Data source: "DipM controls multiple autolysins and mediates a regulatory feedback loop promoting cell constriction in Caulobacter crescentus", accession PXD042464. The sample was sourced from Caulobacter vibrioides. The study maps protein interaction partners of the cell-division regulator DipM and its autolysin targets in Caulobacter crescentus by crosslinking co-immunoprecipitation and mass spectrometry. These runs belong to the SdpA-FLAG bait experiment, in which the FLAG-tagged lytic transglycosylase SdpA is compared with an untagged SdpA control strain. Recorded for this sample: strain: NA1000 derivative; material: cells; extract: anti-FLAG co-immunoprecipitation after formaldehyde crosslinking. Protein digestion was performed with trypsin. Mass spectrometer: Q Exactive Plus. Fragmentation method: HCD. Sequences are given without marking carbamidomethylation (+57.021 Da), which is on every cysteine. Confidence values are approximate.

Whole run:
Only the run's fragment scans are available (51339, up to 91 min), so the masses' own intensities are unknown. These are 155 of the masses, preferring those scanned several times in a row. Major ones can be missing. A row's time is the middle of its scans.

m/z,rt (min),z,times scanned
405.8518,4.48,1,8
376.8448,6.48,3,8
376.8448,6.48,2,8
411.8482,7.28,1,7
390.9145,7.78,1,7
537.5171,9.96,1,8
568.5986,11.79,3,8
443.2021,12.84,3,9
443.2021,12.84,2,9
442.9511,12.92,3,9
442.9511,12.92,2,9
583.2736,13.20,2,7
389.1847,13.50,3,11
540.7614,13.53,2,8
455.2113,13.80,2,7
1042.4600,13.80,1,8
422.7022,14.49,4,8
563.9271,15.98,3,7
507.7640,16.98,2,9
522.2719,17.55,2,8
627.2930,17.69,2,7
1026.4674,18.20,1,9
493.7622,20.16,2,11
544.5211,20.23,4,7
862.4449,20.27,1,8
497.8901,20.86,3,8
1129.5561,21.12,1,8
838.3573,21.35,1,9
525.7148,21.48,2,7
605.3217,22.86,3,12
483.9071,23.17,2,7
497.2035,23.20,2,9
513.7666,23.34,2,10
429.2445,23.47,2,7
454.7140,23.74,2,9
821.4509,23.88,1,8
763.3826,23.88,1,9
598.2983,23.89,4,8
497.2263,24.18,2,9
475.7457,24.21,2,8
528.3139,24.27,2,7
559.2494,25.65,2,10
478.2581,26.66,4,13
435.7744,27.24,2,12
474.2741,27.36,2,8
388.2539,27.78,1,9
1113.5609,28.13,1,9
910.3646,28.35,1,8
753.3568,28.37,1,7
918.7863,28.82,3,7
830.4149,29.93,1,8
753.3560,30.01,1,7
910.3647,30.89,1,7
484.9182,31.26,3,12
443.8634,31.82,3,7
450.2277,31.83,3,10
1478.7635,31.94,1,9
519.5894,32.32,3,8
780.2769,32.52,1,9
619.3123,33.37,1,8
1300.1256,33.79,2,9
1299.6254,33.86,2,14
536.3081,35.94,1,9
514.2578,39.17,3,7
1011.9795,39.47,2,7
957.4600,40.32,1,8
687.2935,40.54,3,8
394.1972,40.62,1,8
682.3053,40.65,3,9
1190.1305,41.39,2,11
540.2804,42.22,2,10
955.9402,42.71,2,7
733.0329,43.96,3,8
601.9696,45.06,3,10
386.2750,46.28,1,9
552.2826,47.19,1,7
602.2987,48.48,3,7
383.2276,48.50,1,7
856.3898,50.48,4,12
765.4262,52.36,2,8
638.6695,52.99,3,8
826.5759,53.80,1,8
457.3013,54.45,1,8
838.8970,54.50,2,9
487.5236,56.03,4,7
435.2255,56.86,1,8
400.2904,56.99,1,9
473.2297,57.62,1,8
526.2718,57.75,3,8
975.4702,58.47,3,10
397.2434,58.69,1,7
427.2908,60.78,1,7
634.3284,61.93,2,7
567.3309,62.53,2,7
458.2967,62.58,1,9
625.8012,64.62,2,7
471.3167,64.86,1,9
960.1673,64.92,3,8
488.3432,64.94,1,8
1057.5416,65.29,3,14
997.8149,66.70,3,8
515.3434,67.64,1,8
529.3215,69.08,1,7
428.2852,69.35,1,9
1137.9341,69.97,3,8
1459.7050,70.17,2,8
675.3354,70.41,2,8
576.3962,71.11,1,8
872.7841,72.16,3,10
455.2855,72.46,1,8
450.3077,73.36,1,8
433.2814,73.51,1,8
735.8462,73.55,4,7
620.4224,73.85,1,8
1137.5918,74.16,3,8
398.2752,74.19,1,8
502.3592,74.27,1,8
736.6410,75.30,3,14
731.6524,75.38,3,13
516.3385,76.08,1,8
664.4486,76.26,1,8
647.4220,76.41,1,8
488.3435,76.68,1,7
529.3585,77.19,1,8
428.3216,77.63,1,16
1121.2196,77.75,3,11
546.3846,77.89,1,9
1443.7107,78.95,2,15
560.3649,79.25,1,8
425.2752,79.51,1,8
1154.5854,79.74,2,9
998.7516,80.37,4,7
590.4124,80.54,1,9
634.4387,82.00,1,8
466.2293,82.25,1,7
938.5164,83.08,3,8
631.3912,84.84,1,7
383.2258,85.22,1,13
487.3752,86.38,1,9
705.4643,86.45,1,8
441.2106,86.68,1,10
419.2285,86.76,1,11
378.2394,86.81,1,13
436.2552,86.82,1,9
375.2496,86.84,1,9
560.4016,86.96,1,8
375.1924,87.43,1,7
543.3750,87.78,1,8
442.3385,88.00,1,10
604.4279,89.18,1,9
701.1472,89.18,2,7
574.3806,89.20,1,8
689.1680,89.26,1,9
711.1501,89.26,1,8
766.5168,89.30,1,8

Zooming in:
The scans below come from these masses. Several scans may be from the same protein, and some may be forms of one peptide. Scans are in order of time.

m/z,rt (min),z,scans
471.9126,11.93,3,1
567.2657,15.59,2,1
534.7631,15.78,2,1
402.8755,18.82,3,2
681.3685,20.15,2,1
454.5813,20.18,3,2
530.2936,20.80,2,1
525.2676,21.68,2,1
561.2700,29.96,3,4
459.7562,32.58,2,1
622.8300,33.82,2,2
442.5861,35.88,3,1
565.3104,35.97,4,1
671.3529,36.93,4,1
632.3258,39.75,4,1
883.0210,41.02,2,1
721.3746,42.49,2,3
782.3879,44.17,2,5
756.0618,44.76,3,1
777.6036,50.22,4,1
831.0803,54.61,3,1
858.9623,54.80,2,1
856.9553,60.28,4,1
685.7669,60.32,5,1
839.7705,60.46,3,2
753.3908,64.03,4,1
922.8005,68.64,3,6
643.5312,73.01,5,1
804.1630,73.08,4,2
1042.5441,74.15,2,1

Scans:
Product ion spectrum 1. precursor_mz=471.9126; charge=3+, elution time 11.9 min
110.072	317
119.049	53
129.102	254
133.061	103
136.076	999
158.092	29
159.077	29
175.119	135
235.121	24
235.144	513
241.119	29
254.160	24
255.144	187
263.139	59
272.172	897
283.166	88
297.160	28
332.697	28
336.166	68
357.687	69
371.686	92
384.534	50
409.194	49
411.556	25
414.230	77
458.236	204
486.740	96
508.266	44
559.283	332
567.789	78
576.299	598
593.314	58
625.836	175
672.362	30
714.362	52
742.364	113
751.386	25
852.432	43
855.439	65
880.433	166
Peaks accounted for: immonium Y (136.076); y2 (272.172); y10^2 (576.299); a2 (235.144); y5 (559.283); immonium H (110.072); y4 (458.236); y2-NH3 (255.144); y11^2 (625.836); y1 (175.119); b6 (742.364); b6^2 (371.686); y10-NH3^2 (567.789); b5^2 (336.166); b7 (855.439); b2 (263.139); y10^3 (384.534); internal HRD (409.194); internal VHRD (508.266); y6 (672.362); y1-NH3 (158.092); internal TG (159.077); y2-H2O (254.160)
Top hit: YVHRDALTGEPR (confidence 99%)
Protein: Thiol:disulfide interchange protein dsbA (CCNA_00379, A0A0H3C562)

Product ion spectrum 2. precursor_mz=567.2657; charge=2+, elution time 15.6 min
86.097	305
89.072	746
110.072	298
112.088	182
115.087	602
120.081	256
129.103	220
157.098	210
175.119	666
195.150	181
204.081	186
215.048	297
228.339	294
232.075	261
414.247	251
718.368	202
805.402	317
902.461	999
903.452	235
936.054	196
Peaks accounted for: y8 (902.461); y1 (175.119); y7 (805.402); b2 (232.075); y6 (718.368); a2 (204.081); immonium R-NH3 (112.088)
Top hit: ACPSVETVDR (confidence 90%)
Protein: GTP pyrophosphokinase rsh (spoT, A0A0H3C9W6)

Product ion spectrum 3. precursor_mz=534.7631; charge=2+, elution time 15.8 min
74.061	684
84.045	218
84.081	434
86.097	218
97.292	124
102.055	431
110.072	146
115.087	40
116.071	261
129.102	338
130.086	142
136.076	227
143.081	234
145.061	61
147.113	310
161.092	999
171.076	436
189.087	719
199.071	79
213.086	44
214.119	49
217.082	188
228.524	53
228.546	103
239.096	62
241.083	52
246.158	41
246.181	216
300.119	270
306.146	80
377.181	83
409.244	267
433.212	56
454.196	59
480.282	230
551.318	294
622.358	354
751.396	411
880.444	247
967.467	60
Peaks accounted for: a2 (161.092); b2 (189.087); a1 (74.061); b2-H2O (171.076); immonium K-NH3 (84.081); immonium E (102.055); y7 (751.396); y6 (622.358); y1-H2O (129.102); y1 (147.113); y5 (551.318); b3-H2O (300.119); y3 (409.244); y8 (880.444); internal AA (143.081); y4 (480.282); immonium Y (136.076); immonium E-H2O (84.045); y2 (246.181); internal SE (217.082); y1-NH3 (130.086); internal AAAY (377.181); internal AAY (306.146); internal SE-H2O (199.071); y9 (967.467); internal AAA (214.119); internal AA-CO (115.087)
Top hit: TSEEAAAYVK (confidence 99%)
Protein: Aspartyl/glutamyl-tRNA(Asn/Gln) amidotransferase subunit B (gatB, Q9A5L1)

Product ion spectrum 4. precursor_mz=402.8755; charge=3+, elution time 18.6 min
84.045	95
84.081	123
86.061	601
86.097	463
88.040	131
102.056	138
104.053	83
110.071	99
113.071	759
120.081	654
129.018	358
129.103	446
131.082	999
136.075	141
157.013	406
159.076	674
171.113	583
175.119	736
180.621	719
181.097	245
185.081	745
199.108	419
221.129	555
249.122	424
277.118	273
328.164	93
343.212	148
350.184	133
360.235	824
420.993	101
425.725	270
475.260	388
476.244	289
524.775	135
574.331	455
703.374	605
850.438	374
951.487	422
Peaks accounted for: a2 (131.082); y3 (360.235); y1 (175.119); y3^2 (180.621); b2 (159.076); immonium F (120.081); y6 (703.374); internal TP-CO (171.113); internal TF-CO (221.129); y5 (574.331); internal TF (249.122); y8 (951.487); internal TP (199.108); y4 (475.260); y7 (850.438); y8^2 (476.244); internal FE (277.118); y7^2 (425.725); internal TP-H2O (181.097); y3-NH3 (343.212); immonium E (102.056); y9^2 (524.775); y9^3 (350.184); immonium K-NH3 (84.081); immonium E-H2O (84.045)
Top hit: GTPTFEVN(+0.98)GKR (confidence 99%)
Protein: Thiol:disulfide interchange protein dsbA (CCNA_00379, A0A0H3C562)

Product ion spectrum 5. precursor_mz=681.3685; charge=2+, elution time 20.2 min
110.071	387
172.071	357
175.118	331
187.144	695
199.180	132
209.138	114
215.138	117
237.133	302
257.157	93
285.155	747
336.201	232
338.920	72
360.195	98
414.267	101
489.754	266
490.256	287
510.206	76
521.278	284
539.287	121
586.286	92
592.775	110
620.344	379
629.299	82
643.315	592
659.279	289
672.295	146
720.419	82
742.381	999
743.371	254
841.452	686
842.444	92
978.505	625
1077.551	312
Peaks accounted for: y7 (742.381); b3 (285.155); y8 (841.452); y9 (978.505); y6 (643.315); immonium H (110.071); b6 (620.344); b2 (172.071); y1 (175.118); internal VH (237.133); y9^2 13C (490.256); b5 (521.278); y9^2 (489.754); internal VHV (336.201); y10^2 (539.287); internal VH-CO (209.138); y3 (360.195); a3 (257.157); y5 (586.286)
Top hit: NGIVHVVGPEQGR (confidence 99%)
Protein: 3-isopropylmalate dehydratase large subunit (leuC, B8GY66)

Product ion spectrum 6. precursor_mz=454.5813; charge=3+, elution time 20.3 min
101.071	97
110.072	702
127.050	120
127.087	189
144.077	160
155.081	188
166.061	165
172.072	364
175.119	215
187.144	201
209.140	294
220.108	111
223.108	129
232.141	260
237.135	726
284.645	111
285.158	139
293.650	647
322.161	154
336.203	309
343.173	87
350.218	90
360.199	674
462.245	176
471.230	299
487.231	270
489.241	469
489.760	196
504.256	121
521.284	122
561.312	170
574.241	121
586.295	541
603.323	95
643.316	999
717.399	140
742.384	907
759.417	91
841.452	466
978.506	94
The same neutral mass as scan 5, in a different charge state and at about the same time. The peaks in common include that scan's y1, y3, y5, y6, y7, y8, y9 and y9^2.
Peaks accounted for: y6 (643.316); y7 (742.384); internal VH (237.135); immonium H (110.072); y3 (360.199); y5^2 (293.650); y5 (586.295); y4 (489.241); y8 (841.452); b2 (172.072); internal VHV (336.203); y4-H2O (471.230); internal VH-CO (209.140); y2 (232.141); y1 (175.119); y9^2 (489.760); internal GP-CO (127.087); internal GP (155.081); a2 (144.077); y6^2 (322.161); b3 (285.158); b5 (521.284); b5-NH3 (504.256); y5-H2O^2 (284.645); immonium Q (101.071); b6-NH3 (603.323); y9 (978.506); b8-NH3 (759.417); internal IVH (350.218); y3-NH3 (343.173)
Top hit: NGIVHVVGPEQGR (confidence 99%)
Protein: 3-isopropylmalate dehydratase large subunit (leuC, B8GY66)

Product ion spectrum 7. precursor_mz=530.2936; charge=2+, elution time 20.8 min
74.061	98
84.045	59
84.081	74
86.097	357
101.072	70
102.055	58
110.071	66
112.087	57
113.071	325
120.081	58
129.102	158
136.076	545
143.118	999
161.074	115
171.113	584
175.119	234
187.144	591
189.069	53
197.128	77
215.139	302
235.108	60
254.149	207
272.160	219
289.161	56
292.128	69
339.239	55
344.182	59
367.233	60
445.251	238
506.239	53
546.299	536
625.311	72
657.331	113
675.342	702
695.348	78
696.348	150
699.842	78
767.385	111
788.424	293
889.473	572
Peaks accounted for: a2 (143.118); y6 (675.342); internal TL-CO (187.144); b2 (171.113); y8 (889.473); y5 (546.299); immonium L/I (86.097); internal TL (215.139); y7 (788.424); y4 (445.251); y1 (175.119); b3 (272.160); b3-H2O (254.149); y6-H2O (657.331); immonium T (74.061); internal TL-H2O (197.128); b4-H2O (367.233); internal TLE (344.182); immonium E-H2O (84.045); immonium E (102.055); immonium R-NH3 (112.087); y2 (289.161)
Top hit: AVTLETGVNR (confidence 99%)
Protein: Ribonuclease PH (rph, B8GXP2)

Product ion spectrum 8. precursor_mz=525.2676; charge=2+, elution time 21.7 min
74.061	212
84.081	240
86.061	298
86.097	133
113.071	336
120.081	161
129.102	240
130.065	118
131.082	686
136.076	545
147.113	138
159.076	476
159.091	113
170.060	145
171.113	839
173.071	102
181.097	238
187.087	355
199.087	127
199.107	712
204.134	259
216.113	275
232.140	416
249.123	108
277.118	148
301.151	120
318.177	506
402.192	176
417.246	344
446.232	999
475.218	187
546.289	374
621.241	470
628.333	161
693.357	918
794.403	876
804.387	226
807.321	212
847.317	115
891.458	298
Against scan 4, the neutral mass is about 157.08 Da lighter. The peaks in common include scan 4's b2. Moved by the same mass: scan 4's y4 to 318.177 (y3 here), y5 to 417.246 (y4 here), y6 to 546.289 (y5 here), y7 to 693.357 (y6 here), y8 to 794.403 (y7 here).
Peaks accounted for: y8^2 (446.232); y6 (693.357); y7 (794.403); internal TP-CO (171.113); internal TP (199.107); a2 (131.082); y3 (318.177); b2 (159.076); y5 (546.289); y4 (417.246); y8 (891.458); y2 (204.134); immonium K-NH3 (84.081); y1-H2O (129.102); internal TP-H2O (181.097); immonium T (74.061); internal PTFE (475.218); immonium F (120.081); internal FE (277.118); y1 (147.113); y3-NH3 (301.151); internal TF (249.123)
Top hit: GTPTFEVNGK (confidence 99%)
Protein: Thiol:disulfide interchange protein dsbA (CCNA_00379, A0A0H3C562)

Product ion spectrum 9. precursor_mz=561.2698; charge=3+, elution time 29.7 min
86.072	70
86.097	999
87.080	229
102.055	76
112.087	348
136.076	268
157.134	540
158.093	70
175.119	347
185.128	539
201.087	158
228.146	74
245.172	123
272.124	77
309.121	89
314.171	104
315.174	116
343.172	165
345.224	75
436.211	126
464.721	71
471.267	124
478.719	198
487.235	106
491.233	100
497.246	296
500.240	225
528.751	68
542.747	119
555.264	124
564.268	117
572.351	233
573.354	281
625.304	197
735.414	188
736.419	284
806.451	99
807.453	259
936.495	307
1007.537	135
Peaks accounted for: no ion series assigned
Top hit: no confident match
Some peaks fit a peptide that may have been co-isolated: LAEAYGAVGIR (2+), giving y1 (175.119); b2 (185.128); b3 (314.171); y3 (345.224); y6 (572.351); y7 (735.414); y8 (806.451)

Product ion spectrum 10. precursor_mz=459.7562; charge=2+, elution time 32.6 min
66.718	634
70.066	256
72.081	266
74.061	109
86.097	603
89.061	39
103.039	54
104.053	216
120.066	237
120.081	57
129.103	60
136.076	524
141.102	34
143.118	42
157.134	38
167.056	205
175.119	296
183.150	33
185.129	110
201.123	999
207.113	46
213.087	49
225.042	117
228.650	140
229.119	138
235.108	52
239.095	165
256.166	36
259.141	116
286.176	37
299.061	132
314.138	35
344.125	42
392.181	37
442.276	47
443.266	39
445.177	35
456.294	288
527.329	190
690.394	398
Peaks accounted for: a2 (201.123); immonium L/I (86.097); immonium Y (136.076); y6 (690.394); y1 (175.119); y4 (456.294); immonium P (70.066); y5 (527.329); y4^2 (228.650); b2 (229.119); internal LA (185.129); internal YA (235.108); internal YA-CO (207.113); internal LA-CO (157.134); b3 (392.181)
Top hit: DIYAPLAR (confidence 98%)
Protein: GTP pyrophosphokinase rsh (spoT, A0A0H3C9W6)

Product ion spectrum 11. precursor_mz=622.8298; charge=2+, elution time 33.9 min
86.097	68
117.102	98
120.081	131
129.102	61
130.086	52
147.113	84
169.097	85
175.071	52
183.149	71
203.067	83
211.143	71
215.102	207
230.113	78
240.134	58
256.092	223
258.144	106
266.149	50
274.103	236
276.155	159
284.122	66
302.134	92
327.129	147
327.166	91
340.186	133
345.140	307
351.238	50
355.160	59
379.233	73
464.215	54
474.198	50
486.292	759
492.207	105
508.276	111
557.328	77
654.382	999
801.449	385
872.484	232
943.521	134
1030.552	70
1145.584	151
Peaks accounted for: no ion series assigned
Top hit: no confident match

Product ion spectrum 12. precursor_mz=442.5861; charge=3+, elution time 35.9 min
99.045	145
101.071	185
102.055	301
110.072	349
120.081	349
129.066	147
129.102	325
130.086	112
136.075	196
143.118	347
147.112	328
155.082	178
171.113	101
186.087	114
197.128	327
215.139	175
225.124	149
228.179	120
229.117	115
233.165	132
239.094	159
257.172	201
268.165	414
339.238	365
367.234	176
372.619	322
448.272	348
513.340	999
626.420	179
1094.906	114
Peaks accounted for: y5 (513.340); internal IPG (268.165); y1 (147.112); y1-H2O (129.102); a1 (102.055); y5^2 (257.172); immonium Q (101.071); y6 (626.420); internal PGLV (367.234); a2 (215.139); b2-H2O (225.124); y1-NH3 (130.086)
Top hit: ELGSQGQIPGLVK (confidence 90%)
Protein: Small ribosomal subunit protein uS14 (rpsN, Q9A8U0)

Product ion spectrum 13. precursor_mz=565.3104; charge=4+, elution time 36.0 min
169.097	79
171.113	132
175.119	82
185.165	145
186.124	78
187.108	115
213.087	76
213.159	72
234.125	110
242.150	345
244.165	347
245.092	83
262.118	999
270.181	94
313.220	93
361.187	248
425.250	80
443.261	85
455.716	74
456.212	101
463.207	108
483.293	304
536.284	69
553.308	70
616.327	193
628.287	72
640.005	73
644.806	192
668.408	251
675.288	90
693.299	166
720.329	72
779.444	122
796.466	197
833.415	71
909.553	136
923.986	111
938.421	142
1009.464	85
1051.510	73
Peaks accounted for: y2 (244.165); b3 (242.150); y5 (483.293); y7 (668.408); y8 (796.466); y17^3 (616.327); y9 (909.553); y8-NH3 (779.444); y17^2 (923.986); internal PDDK (456.212); internal GLV (270.181); y18^3 (640.005)
Top hit: AGLVAPDDKTFAYIQGKPAAPK (confidence 90%)
Protein: 3-isopropylmalate dehydratase large subunit (leuC, B8GY66)

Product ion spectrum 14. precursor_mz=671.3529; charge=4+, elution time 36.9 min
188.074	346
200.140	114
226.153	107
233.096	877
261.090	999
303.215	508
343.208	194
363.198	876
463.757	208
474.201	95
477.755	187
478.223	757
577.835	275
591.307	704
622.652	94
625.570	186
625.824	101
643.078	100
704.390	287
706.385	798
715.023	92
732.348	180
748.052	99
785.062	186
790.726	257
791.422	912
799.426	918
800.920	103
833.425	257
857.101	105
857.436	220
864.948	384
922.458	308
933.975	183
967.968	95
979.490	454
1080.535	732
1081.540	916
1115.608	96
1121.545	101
Peaks accounted for: y14^2 (799.426); y13^2 (706.385); y2 (303.215); y15^2 (864.948); y10^2 (577.835); y20^3 (790.726); y21^3 (833.425); y22^3 13C (857.436); b8^2 (477.755); y22^3 (857.101); y22^4 (643.078); y16^3 (622.652)
Top hit: IAKEVFEHMWAGEGRPAEIVEKR (confidence 90%)
Protein: Aspartyl/glutamyl-tRNA(Asn/Gln) amidotransferase subunit B (gatB, Q9A5L1)

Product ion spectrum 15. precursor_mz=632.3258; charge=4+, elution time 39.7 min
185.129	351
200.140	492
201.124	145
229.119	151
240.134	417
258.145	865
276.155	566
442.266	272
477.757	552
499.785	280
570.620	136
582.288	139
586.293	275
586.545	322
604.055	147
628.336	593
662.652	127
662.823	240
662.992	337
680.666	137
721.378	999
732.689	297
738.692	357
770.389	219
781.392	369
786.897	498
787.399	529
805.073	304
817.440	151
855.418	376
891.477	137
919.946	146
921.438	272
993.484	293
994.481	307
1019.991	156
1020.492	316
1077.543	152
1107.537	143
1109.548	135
Compared with scan 14, this peptide measures about 156.11 Da lighter. Recurring here: scan 14's b8^2. Shifted by that mass, divided by the ion's charge: scan 14's y10^2 to 499.785 (y9^2 here), y13^2 to 628.336 (y12^2 here), y14^2 to 721.378 (y13^2 here), y15^2 to 786.897 (y14^2 here), y16^3 to 570.620 (y15^3 here).
Peaks accounted for: y13^2 (721.378); y2-H2O (258.145); y12^2 (628.336); y2 (276.155); b8^2 (477.757); y14^2 13C (787.399); y14^2 (786.897); internal AK (200.140); y15^2 (855.418); y20^3 (781.392); y19^3 (738.692); b2 (185.129); y20^4 13C (586.545); b18^2 13C (1020.492); y21^3 (805.073); y17^2 (993.484); y9^2 (499.785); y20^4 (586.293); b4 (442.266); b11-H2O^2 (662.823); b18^2 (1019.991); b7 (817.440); internal EV (229.119); y21^4 (604.055); b16^2 (919.946); internal EV-CO (201.124); y19^2 (1107.537); y15^3 (570.620); y17^3 (662.652)
Top hit: IAKEVFEHMWAGEGRPAEIVEK (confidence 99%)
Protein: Aspartyl/glutamyl-tRNA(Asn/Gln) amidotransferase subunit B (gatB, Q9A5L1)

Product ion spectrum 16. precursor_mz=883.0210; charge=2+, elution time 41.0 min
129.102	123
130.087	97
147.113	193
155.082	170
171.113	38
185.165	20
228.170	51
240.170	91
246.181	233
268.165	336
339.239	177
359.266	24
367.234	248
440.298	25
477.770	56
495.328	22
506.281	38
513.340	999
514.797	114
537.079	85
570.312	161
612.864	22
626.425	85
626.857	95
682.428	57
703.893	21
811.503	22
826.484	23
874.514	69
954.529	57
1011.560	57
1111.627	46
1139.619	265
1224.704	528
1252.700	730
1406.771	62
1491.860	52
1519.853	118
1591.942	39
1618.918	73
Against scan 12, the neutral mass is about 439.29 Da heavier. Recurring here: scan 12's y1, y5 and y6.
Peaks accounted for: y5 (513.340); b12 (1252.700); a12 (1224.704); internal IPG (268.165); b11 (1139.619); internal PGLV (367.234); y2 (246.181); y1 (147.113); internal PG (155.082); b11^2 (570.312); y1-H2O (129.102); b15 (1519.853); y1-NH3 (130.087); b12^2 (626.857); y6 (626.425); b16 (1618.918); p-NH3^2 (874.514); b14 (1406.771); b6 (682.428); b9 (954.529); b10 (1011.560); b9^2 (477.770); a15 (1491.860); y2-H2O (228.170); a11 (1111.627); b2 (171.113); b10^2 (506.281); b4 (440.298); y3 (359.266); b8 (826.484); y8 (811.503); b14^2 (703.893)
Top hit: VALRELGSQGQIPGLVK (confidence 99%)
Protein: Small ribosomal subunit protein uS14 (rpsN, Q9A8U0)

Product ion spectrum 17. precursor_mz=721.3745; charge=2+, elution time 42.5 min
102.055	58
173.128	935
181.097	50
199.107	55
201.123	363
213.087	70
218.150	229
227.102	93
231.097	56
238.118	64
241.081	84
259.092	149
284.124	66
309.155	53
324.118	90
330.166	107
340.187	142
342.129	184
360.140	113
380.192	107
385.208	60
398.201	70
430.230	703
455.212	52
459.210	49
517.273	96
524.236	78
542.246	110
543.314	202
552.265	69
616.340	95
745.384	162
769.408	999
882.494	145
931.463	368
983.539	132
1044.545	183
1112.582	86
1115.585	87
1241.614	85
Peaks accounted for: y7 (769.408); a2 (173.128); y4 (430.230); b2 (201.123); y2 (218.150); y5 (543.314); internal EET-H2O (342.129); internal EE (259.092); y8 (882.494); internal LPE (340.187); y9 (983.539); internal EET (360.140); b5-H2O (542.246); b3 (330.166); internal PE (227.102); y10 (1112.582); y11 (1241.614); internal EE-H2O (241.081); internal PD (213.087); internal PELPD (552.265); internal PDA (284.124); y7^2 (385.208); immonium E (102.055); internal ET (231.097); internal PE-CO (199.107); internal ELPD (455.212); b4 (459.210)
Top hit: SIEETLPELPDAK (confidence 99%)
Protein: Aspartyl/glutamyl-tRNA(Asn/Gln) amidotransferase subunit B (gatB, Q9A5L1)

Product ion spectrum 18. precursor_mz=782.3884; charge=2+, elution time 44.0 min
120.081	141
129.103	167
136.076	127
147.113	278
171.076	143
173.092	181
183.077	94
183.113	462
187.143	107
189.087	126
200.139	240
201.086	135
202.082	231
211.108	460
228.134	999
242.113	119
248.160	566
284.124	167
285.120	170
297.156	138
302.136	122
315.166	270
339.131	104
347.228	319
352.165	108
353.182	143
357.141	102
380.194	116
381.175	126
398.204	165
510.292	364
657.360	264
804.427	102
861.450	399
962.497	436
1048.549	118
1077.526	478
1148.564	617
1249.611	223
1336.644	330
Peaks accounted for: b2 (228.134); y10 (1148.564); y2 (248.160); y9 (1077.526); b2-NH3 (211.108); y8 (962.497); y7 (861.450); y4 (510.292); y12 (1336.644); y3 (347.228); y1 (147.113); b3 (315.166); y5 (657.360); a2 (200.139); internal NS (202.082); y11 (1249.611); internal TA (173.092); y1-H2O (129.103); b4-H2O (398.204); internal ST-H2O (171.076); immonium F (120.081); b3-H2O (297.156); immonium Y (136.076); internal ST (189.087); internal GFF (352.165); y6 (804.427)
Top hit: LNSTADTGFFYVTK (confidence 99%)
Protein: Large ribosomal subunit protein bL33 (rpmG, B8GZL9)

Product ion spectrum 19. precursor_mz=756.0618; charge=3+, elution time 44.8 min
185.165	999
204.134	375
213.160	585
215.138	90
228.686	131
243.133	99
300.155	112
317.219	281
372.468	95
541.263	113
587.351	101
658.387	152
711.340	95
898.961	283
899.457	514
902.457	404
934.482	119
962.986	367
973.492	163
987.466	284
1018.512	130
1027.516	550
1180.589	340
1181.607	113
Peaks accounted for: a2 (185.165); b2 (213.160); y21^2 (1027.516); y18^2 13C (899.457); y9 (902.457); y2 (204.134); y20^2 (962.986); b12 (1180.589); y18^2 (898.961); y3 (317.219); y10 (973.492); y7 (658.387); y21-H2O^2 (1018.512); y19^2 (934.482); internal LEG (300.155); y6 (587.351); internal LE (243.133); internal LE-CO (215.138)
Top hit: VLEGAPAREGAEIADEAGNVIGK (confidence 99%)
Protein: aminomethyltransferase (gcvT, A0A0H3CD57)

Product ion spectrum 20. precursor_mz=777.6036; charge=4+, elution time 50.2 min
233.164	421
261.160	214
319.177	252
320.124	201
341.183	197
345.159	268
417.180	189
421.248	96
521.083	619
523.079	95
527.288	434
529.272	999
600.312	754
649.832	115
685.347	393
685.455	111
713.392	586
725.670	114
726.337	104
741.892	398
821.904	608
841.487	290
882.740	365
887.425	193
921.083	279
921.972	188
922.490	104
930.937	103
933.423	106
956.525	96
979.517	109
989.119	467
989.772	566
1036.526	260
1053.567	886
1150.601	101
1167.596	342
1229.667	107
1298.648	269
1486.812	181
Peaks accounted for: y4 (529.272); y9 (1053.567); y5 (600.312); y14^2 (821.904); y6 (713.392); y25^3 (989.119); y9^2 (527.288); y13^2 (741.892); y12^2 (685.347); y22^3 (882.740); y10 (1167.596); y7 (841.487); y23^3 (921.083); y11 (1298.648); internal CLA (345.159); internal GFD (320.124); internal PDK (341.183); y15^2 (887.425); y11^2 (649.832); y19^3 (725.670); b8 (933.423); y16^2 (930.937); y7^2 (421.248); y8 (956.525)
Top hit: AAGFDWREPGCSMCLAMNPDKLAPQER (confidence 99%)
Protein: 3-isopropylmalate dehydratase large subunit (leuC, B8GY66)

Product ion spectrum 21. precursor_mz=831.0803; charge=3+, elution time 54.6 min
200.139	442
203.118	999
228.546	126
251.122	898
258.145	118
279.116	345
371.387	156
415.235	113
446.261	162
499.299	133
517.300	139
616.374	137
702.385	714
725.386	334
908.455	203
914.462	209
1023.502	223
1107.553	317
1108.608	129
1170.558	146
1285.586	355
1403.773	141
Peaks accounted for: a2 (251.122); internal AK (200.139); y11 (1285.586); b2 (279.116); y9 (1023.502); y16^2 (914.462); y8 (908.455); y4 (446.261); y10 (1170.558); y5 (517.300); y6 (616.374); y2-H2O (258.145); internal PFVA (415.235)
Top hit: FMGEAKPFVAKDFDEYVAGLEK (confidence 90%)
Protein: Glycine--tRNA ligase beta subunit (glyS, A0A0H3C804)

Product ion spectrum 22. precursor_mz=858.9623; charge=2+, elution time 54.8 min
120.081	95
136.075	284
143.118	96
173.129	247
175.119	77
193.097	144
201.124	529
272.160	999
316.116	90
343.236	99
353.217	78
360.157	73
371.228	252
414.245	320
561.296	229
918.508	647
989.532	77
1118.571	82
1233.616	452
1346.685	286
Peaks accounted for: b3 (272.160); y8 (918.508); b2 (201.124); y11 (1233.616); y12 (1346.685); b4 (371.228); a2 (173.129); y5 (561.296); immonium F (120.081); y10 (1118.571); b4-H2O (353.217); y9 (989.532)
Top hit: SIAVIDEAPFLSAQQK (confidence 99%)
Protein: TIM-barrel metal-dependent hydrolase (CCNA_03283, A0A0H3CB82)

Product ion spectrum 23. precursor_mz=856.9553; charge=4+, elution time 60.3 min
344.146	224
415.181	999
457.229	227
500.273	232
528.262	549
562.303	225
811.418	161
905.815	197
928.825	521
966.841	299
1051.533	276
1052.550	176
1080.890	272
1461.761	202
Peaks accounted for: b4 (415.181); b5 (528.262); y26^3 (928.825); y9 (1051.533); y30^3 (1080.890); internal IDDL (457.229); y5 (562.303); internal IDD (344.146)
Top hit: AIDDLIAGNPDKAEAVKDKPQALGWFVGQVMK (confidence 60%); something unlisted (confidence 40%)
Protein: Aspartyl/glutamyl-tRNA(Asn/Gln) amidotransferase subunit B (gatB, Q9A5L1), if the peptide is right

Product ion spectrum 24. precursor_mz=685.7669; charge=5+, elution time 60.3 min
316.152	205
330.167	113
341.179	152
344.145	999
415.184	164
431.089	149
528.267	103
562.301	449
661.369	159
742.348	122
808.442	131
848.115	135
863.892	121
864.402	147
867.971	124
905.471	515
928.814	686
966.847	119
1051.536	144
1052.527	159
Peaks accounted for: internal IDD (344.145); y26^3 (928.814); y5 (562.301); b4 (415.184); y6 (661.369); internal PDK (341.179); y9 (1051.536); y23^3 (848.115); y7 (808.442); b5 (528.267)
Top hit: AIDDLIAGNPDKAEAVKDKPQALGWFVGQVMK (confidence 90%)
Protein: Aspartyl/glutamyl-tRNA(Asn/Gln) amidotransferase subunit B (gatB, Q9A5L1)

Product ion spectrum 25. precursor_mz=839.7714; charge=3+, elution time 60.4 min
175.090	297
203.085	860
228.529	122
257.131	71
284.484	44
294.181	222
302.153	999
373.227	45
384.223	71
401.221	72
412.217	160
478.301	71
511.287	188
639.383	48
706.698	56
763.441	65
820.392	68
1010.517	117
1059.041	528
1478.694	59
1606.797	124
Peaks accounted for: b3 (302.153); b2 (203.085); y20^2 (1059.041); a2 (175.090); y2 (294.181); internal PGSGLV (511.287); internal PGSGL (412.217); y14 (1606.797); y19^2 (1010.517); b4 (401.221); y4 (478.301); y7 (763.441); y13 (1478.694); a4 (373.227)
Top hit: AMVVPGSGLVKEQAEEEGLDAIFK (confidence 90%)
Protein: 3-isopropylmalate dehydratase large subunit (leuC, B8GY66)

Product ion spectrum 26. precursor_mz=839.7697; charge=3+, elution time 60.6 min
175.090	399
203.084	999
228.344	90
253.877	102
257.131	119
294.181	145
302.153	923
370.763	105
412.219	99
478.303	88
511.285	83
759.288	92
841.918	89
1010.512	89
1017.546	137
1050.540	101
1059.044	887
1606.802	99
The same precursor as scan 25 and at about the same time. The peaks in common include scan 25's b2, b3, y2, y4, y14, y19^2 and y20^2.
Peaks accounted for: b2 (203.084); b3 (302.153); y20^2 (1059.044); a2 (175.090); y2 (294.181); internal PGSGL (412.219); y14 (1606.802); y19^2 (1010.512); y4 (478.303); internal PGSGLV (511.285)
Top hit: AMVVPGSGLVKEQAEEEGLDAIFK (confidence 90%)
Protein: 3-isopropylmalate dehydratase large subunit (leuC, B8GY66)

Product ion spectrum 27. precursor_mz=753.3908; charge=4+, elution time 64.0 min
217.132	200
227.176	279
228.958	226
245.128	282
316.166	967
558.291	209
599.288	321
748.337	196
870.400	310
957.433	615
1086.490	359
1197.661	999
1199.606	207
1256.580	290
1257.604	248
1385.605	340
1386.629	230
Peaks accounted for: b10 (1197.661); internal PFA (316.166); y9 (957.433); y10 (1086.490); y13 (1385.605); y5 (599.288); y8 (870.400); y12 (1256.580); internal PF (245.128); b2 (227.176); internal PFAIE (558.291); internal PF-CO (217.132)
Top hit: ILCVLDREVVPFAIEGIESGDVTEGHR (confidence 90%)
Protein: Glycine--tRNA ligase beta subunit (glyS, A0A0H3C804)

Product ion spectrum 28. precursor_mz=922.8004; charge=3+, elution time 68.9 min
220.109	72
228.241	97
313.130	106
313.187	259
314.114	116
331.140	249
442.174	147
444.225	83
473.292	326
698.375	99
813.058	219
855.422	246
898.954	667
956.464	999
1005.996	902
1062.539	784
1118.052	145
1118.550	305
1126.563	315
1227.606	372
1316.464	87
Peaks accounted for: y17^2 (956.464); y18^2 (1005.996); y16^2 (898.954); b12 (1227.606)
Top hit: VNAVAPGM(+15.99)VDTRMIDGFGDM(+15.99)LGALKR (confidence 30%); VNAVAPGM(+15.99)VDTRM(+15.99)IDGFGDMLGALKR (confidence 25%); something unlisted (confidence 45%)
The doubt is over which residue is modified.
Protein: D-xylose 1-dehydrogenase (CCNA_01880, A0A0H3CAJ0), if the peptide is right

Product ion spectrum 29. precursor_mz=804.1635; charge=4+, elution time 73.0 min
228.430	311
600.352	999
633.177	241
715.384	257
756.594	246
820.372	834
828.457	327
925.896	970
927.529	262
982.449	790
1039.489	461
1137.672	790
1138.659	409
Peaks accounted for: y5 (600.352); b15^2 (925.896); b16^2 (982.449); y10 (1137.672); y7 (828.457); y8 (927.529); y6 (715.384)
Top hit: SKEEAHDYRYFPDPDLLPLVLDPAWVK (confidence 90%)
Protein: Aspartyl/glutamyl-tRNA(Asn/Gln) amidotransferase subunit B (gatB, Q9A5L1)

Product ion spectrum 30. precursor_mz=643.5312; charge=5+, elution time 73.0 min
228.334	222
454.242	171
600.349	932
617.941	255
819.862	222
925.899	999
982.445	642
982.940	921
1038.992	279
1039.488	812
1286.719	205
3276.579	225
Same neutral mass as scan 29, at another charge and at about the same time. Shared peaks include that scan's b15^2, b16^2 and y5.
Peaks accounted for: b15^2 (925.899); y5 (600.349); b16^2 13C (982.940); b16^2 (982.445); b17^2 (1038.992); b13^2 (819.862); internal PAWV (454.242)
Top hit: SKEEAHDYRYFPDPDLLPLVLDPAWVK (confidence 60%); something unlisted (confidence 40%)
Protein: Aspartyl/glutamyl-tRNA(Asn/Gln) amidotransferase subunit B (gatB, Q9A5L1), if the peptide is right

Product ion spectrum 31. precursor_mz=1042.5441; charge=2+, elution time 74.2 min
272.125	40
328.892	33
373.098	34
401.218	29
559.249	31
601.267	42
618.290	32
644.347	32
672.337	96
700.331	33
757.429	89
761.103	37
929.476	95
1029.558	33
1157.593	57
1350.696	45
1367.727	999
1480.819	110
Peaks accounted for: y12 (1367.727); y13 (1480.819); y8 (929.476); y6 (757.429); y10 (1157.593); y12-NH3 (1350.696); b3 (272.125); b7-NH3 (700.331); y5 (644.347)
Top hit: GVDFNALPIEVGDILQNNR (confidence 90%)
Protein: DUF2272 domain-containing protein (CCNA_02831, A0A0H3CA37)

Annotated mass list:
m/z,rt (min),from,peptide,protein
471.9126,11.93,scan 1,YVHRDALTGEPR,Thiol:disulfide interchange protein dsbA (A0A0H3C562)
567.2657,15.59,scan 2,ACPSVETVDR,spoT
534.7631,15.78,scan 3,TSEEAAAYVK,gatB
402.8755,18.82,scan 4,GTPTFEVN(+0.98)GKR,Thiol:disulfide interchange protein dsbA (A0A0H3C562)
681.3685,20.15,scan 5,NGIVHVVGPEQGR,leuC
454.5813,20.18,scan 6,NGIVHVVGPEQGR,leuC
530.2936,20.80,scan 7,AVTLETGVNR,rph
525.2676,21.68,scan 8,GTPTFEVNGK,Thiol:disulfide interchange protein dsbA (A0A0H3C562)
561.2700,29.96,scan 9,unassigned,-
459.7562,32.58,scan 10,DIYAPLAR,spoT
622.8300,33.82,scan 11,unassigned,-
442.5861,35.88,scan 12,ELGSQGQIPGLVK,rpsN
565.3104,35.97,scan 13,AGLVAPDDKTFAYIQGKPAAPK,leuC
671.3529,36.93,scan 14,IAKEVFEHMWAGEGRPAEIVEKR,gatB
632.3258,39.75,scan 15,IAKEVFEHMWAGEGRPAEIVEK,gatB
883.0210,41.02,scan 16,VALRELGSQGQIPGLVK,rpsN
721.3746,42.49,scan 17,SIEETLPELPDAK,gatB
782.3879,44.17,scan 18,LNSTADTGFFYVTK,rpmG
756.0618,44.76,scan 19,VLEGAPAREGAEIADEAGNVIGK,gcvT
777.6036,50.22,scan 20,AAGFDWREPGCSMCLAMNPDKLAPQER,leuC
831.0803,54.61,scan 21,FMGEAKPFVAKDFDEYVAGLEK,glyS
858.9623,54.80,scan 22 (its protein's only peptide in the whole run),SIAVIDEAPFLSAQQK,TIM-barrel metal-dependent hydrolase (A0A0H3CB82) (rests on one peptide)
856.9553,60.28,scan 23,AIDDLIAGNPDKAEAVKDKPQALGWFVGQVMK (uncertain),"gatB, if the peptide is right"
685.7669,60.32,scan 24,AIDDLIAGNPDKAEAVKDKPQALGWFVGQVMK,gatB
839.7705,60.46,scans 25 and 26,AMVVPGSGLVKEQAEEEGLDAIFK,leuC
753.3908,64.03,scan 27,ILCVLDREVVPFAIEGIESGDVTEGHR,glyS
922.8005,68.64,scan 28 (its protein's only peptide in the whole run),VNAVAPGM(+15.99)VDTRMIDGFGDM(+15.99)LGALKR (only a guess),"D-xylose 1-dehydrogenase (A0A0H3CAJ0), if the peptide is right (rests on one peptide)"
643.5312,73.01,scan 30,SKEEAHDYRYFPDPDLLPLVLDPAWVK (uncertain),"gatB, if the peptide is right"
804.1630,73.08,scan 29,SKEEAHDYRYFPDPDLLPLVLDPAWVK,gatB
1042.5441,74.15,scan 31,GVDFNALPIEVGDILQNNR,DUF2272 domain-containing protein (A0A0H3CA37)

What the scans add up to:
- Scans 1, 4 and 8: 3 peptides of Thiol:disulfide interchange protein dsbA (CCNA_00379, A0A0H3C562). These scans cover residues 78-89 and 171-181 of its 204 residues.
- Scans 2 and 10: 2 peptides of GTP pyrophosphokinase rsh (spoT, A0A0H3C9W6). These scans cover residues 184-191 and 730-739 of its 742 residues.
- Scans 3, 14, 15, 17, 24 and 29: 6 peptides of Aspartyl/glutamyl-tRNA(Asn/Gln) amidotransferase subunit B (gatB, Q9A5L1). These scans cover residues 174-183, 285-324, 409-431 and 445-476 of its 498 residues. Scans 23 and 30 may belong here too.
- Scans 5, 6, 13, 20, 25 and 26: 4 peptides of 3-isopropylmalate dehydratase large subunit (leuC, B8GY66). These scans cover residues 108-120, 233-254 and 381-431 of its 479 residues.
- Scans 12 and 16: 2 peptides of Small ribosomal subunit protein uS14 (rpsN, Q9A8U0). These scans cover residues 82-98 of its 101 residues.
- Scans 21 and 27: 2 peptides of Glycine--tRNA ligase beta subunit (glyS, A0A0H3C804). These scans cover residues 151-199 of its 692 residues.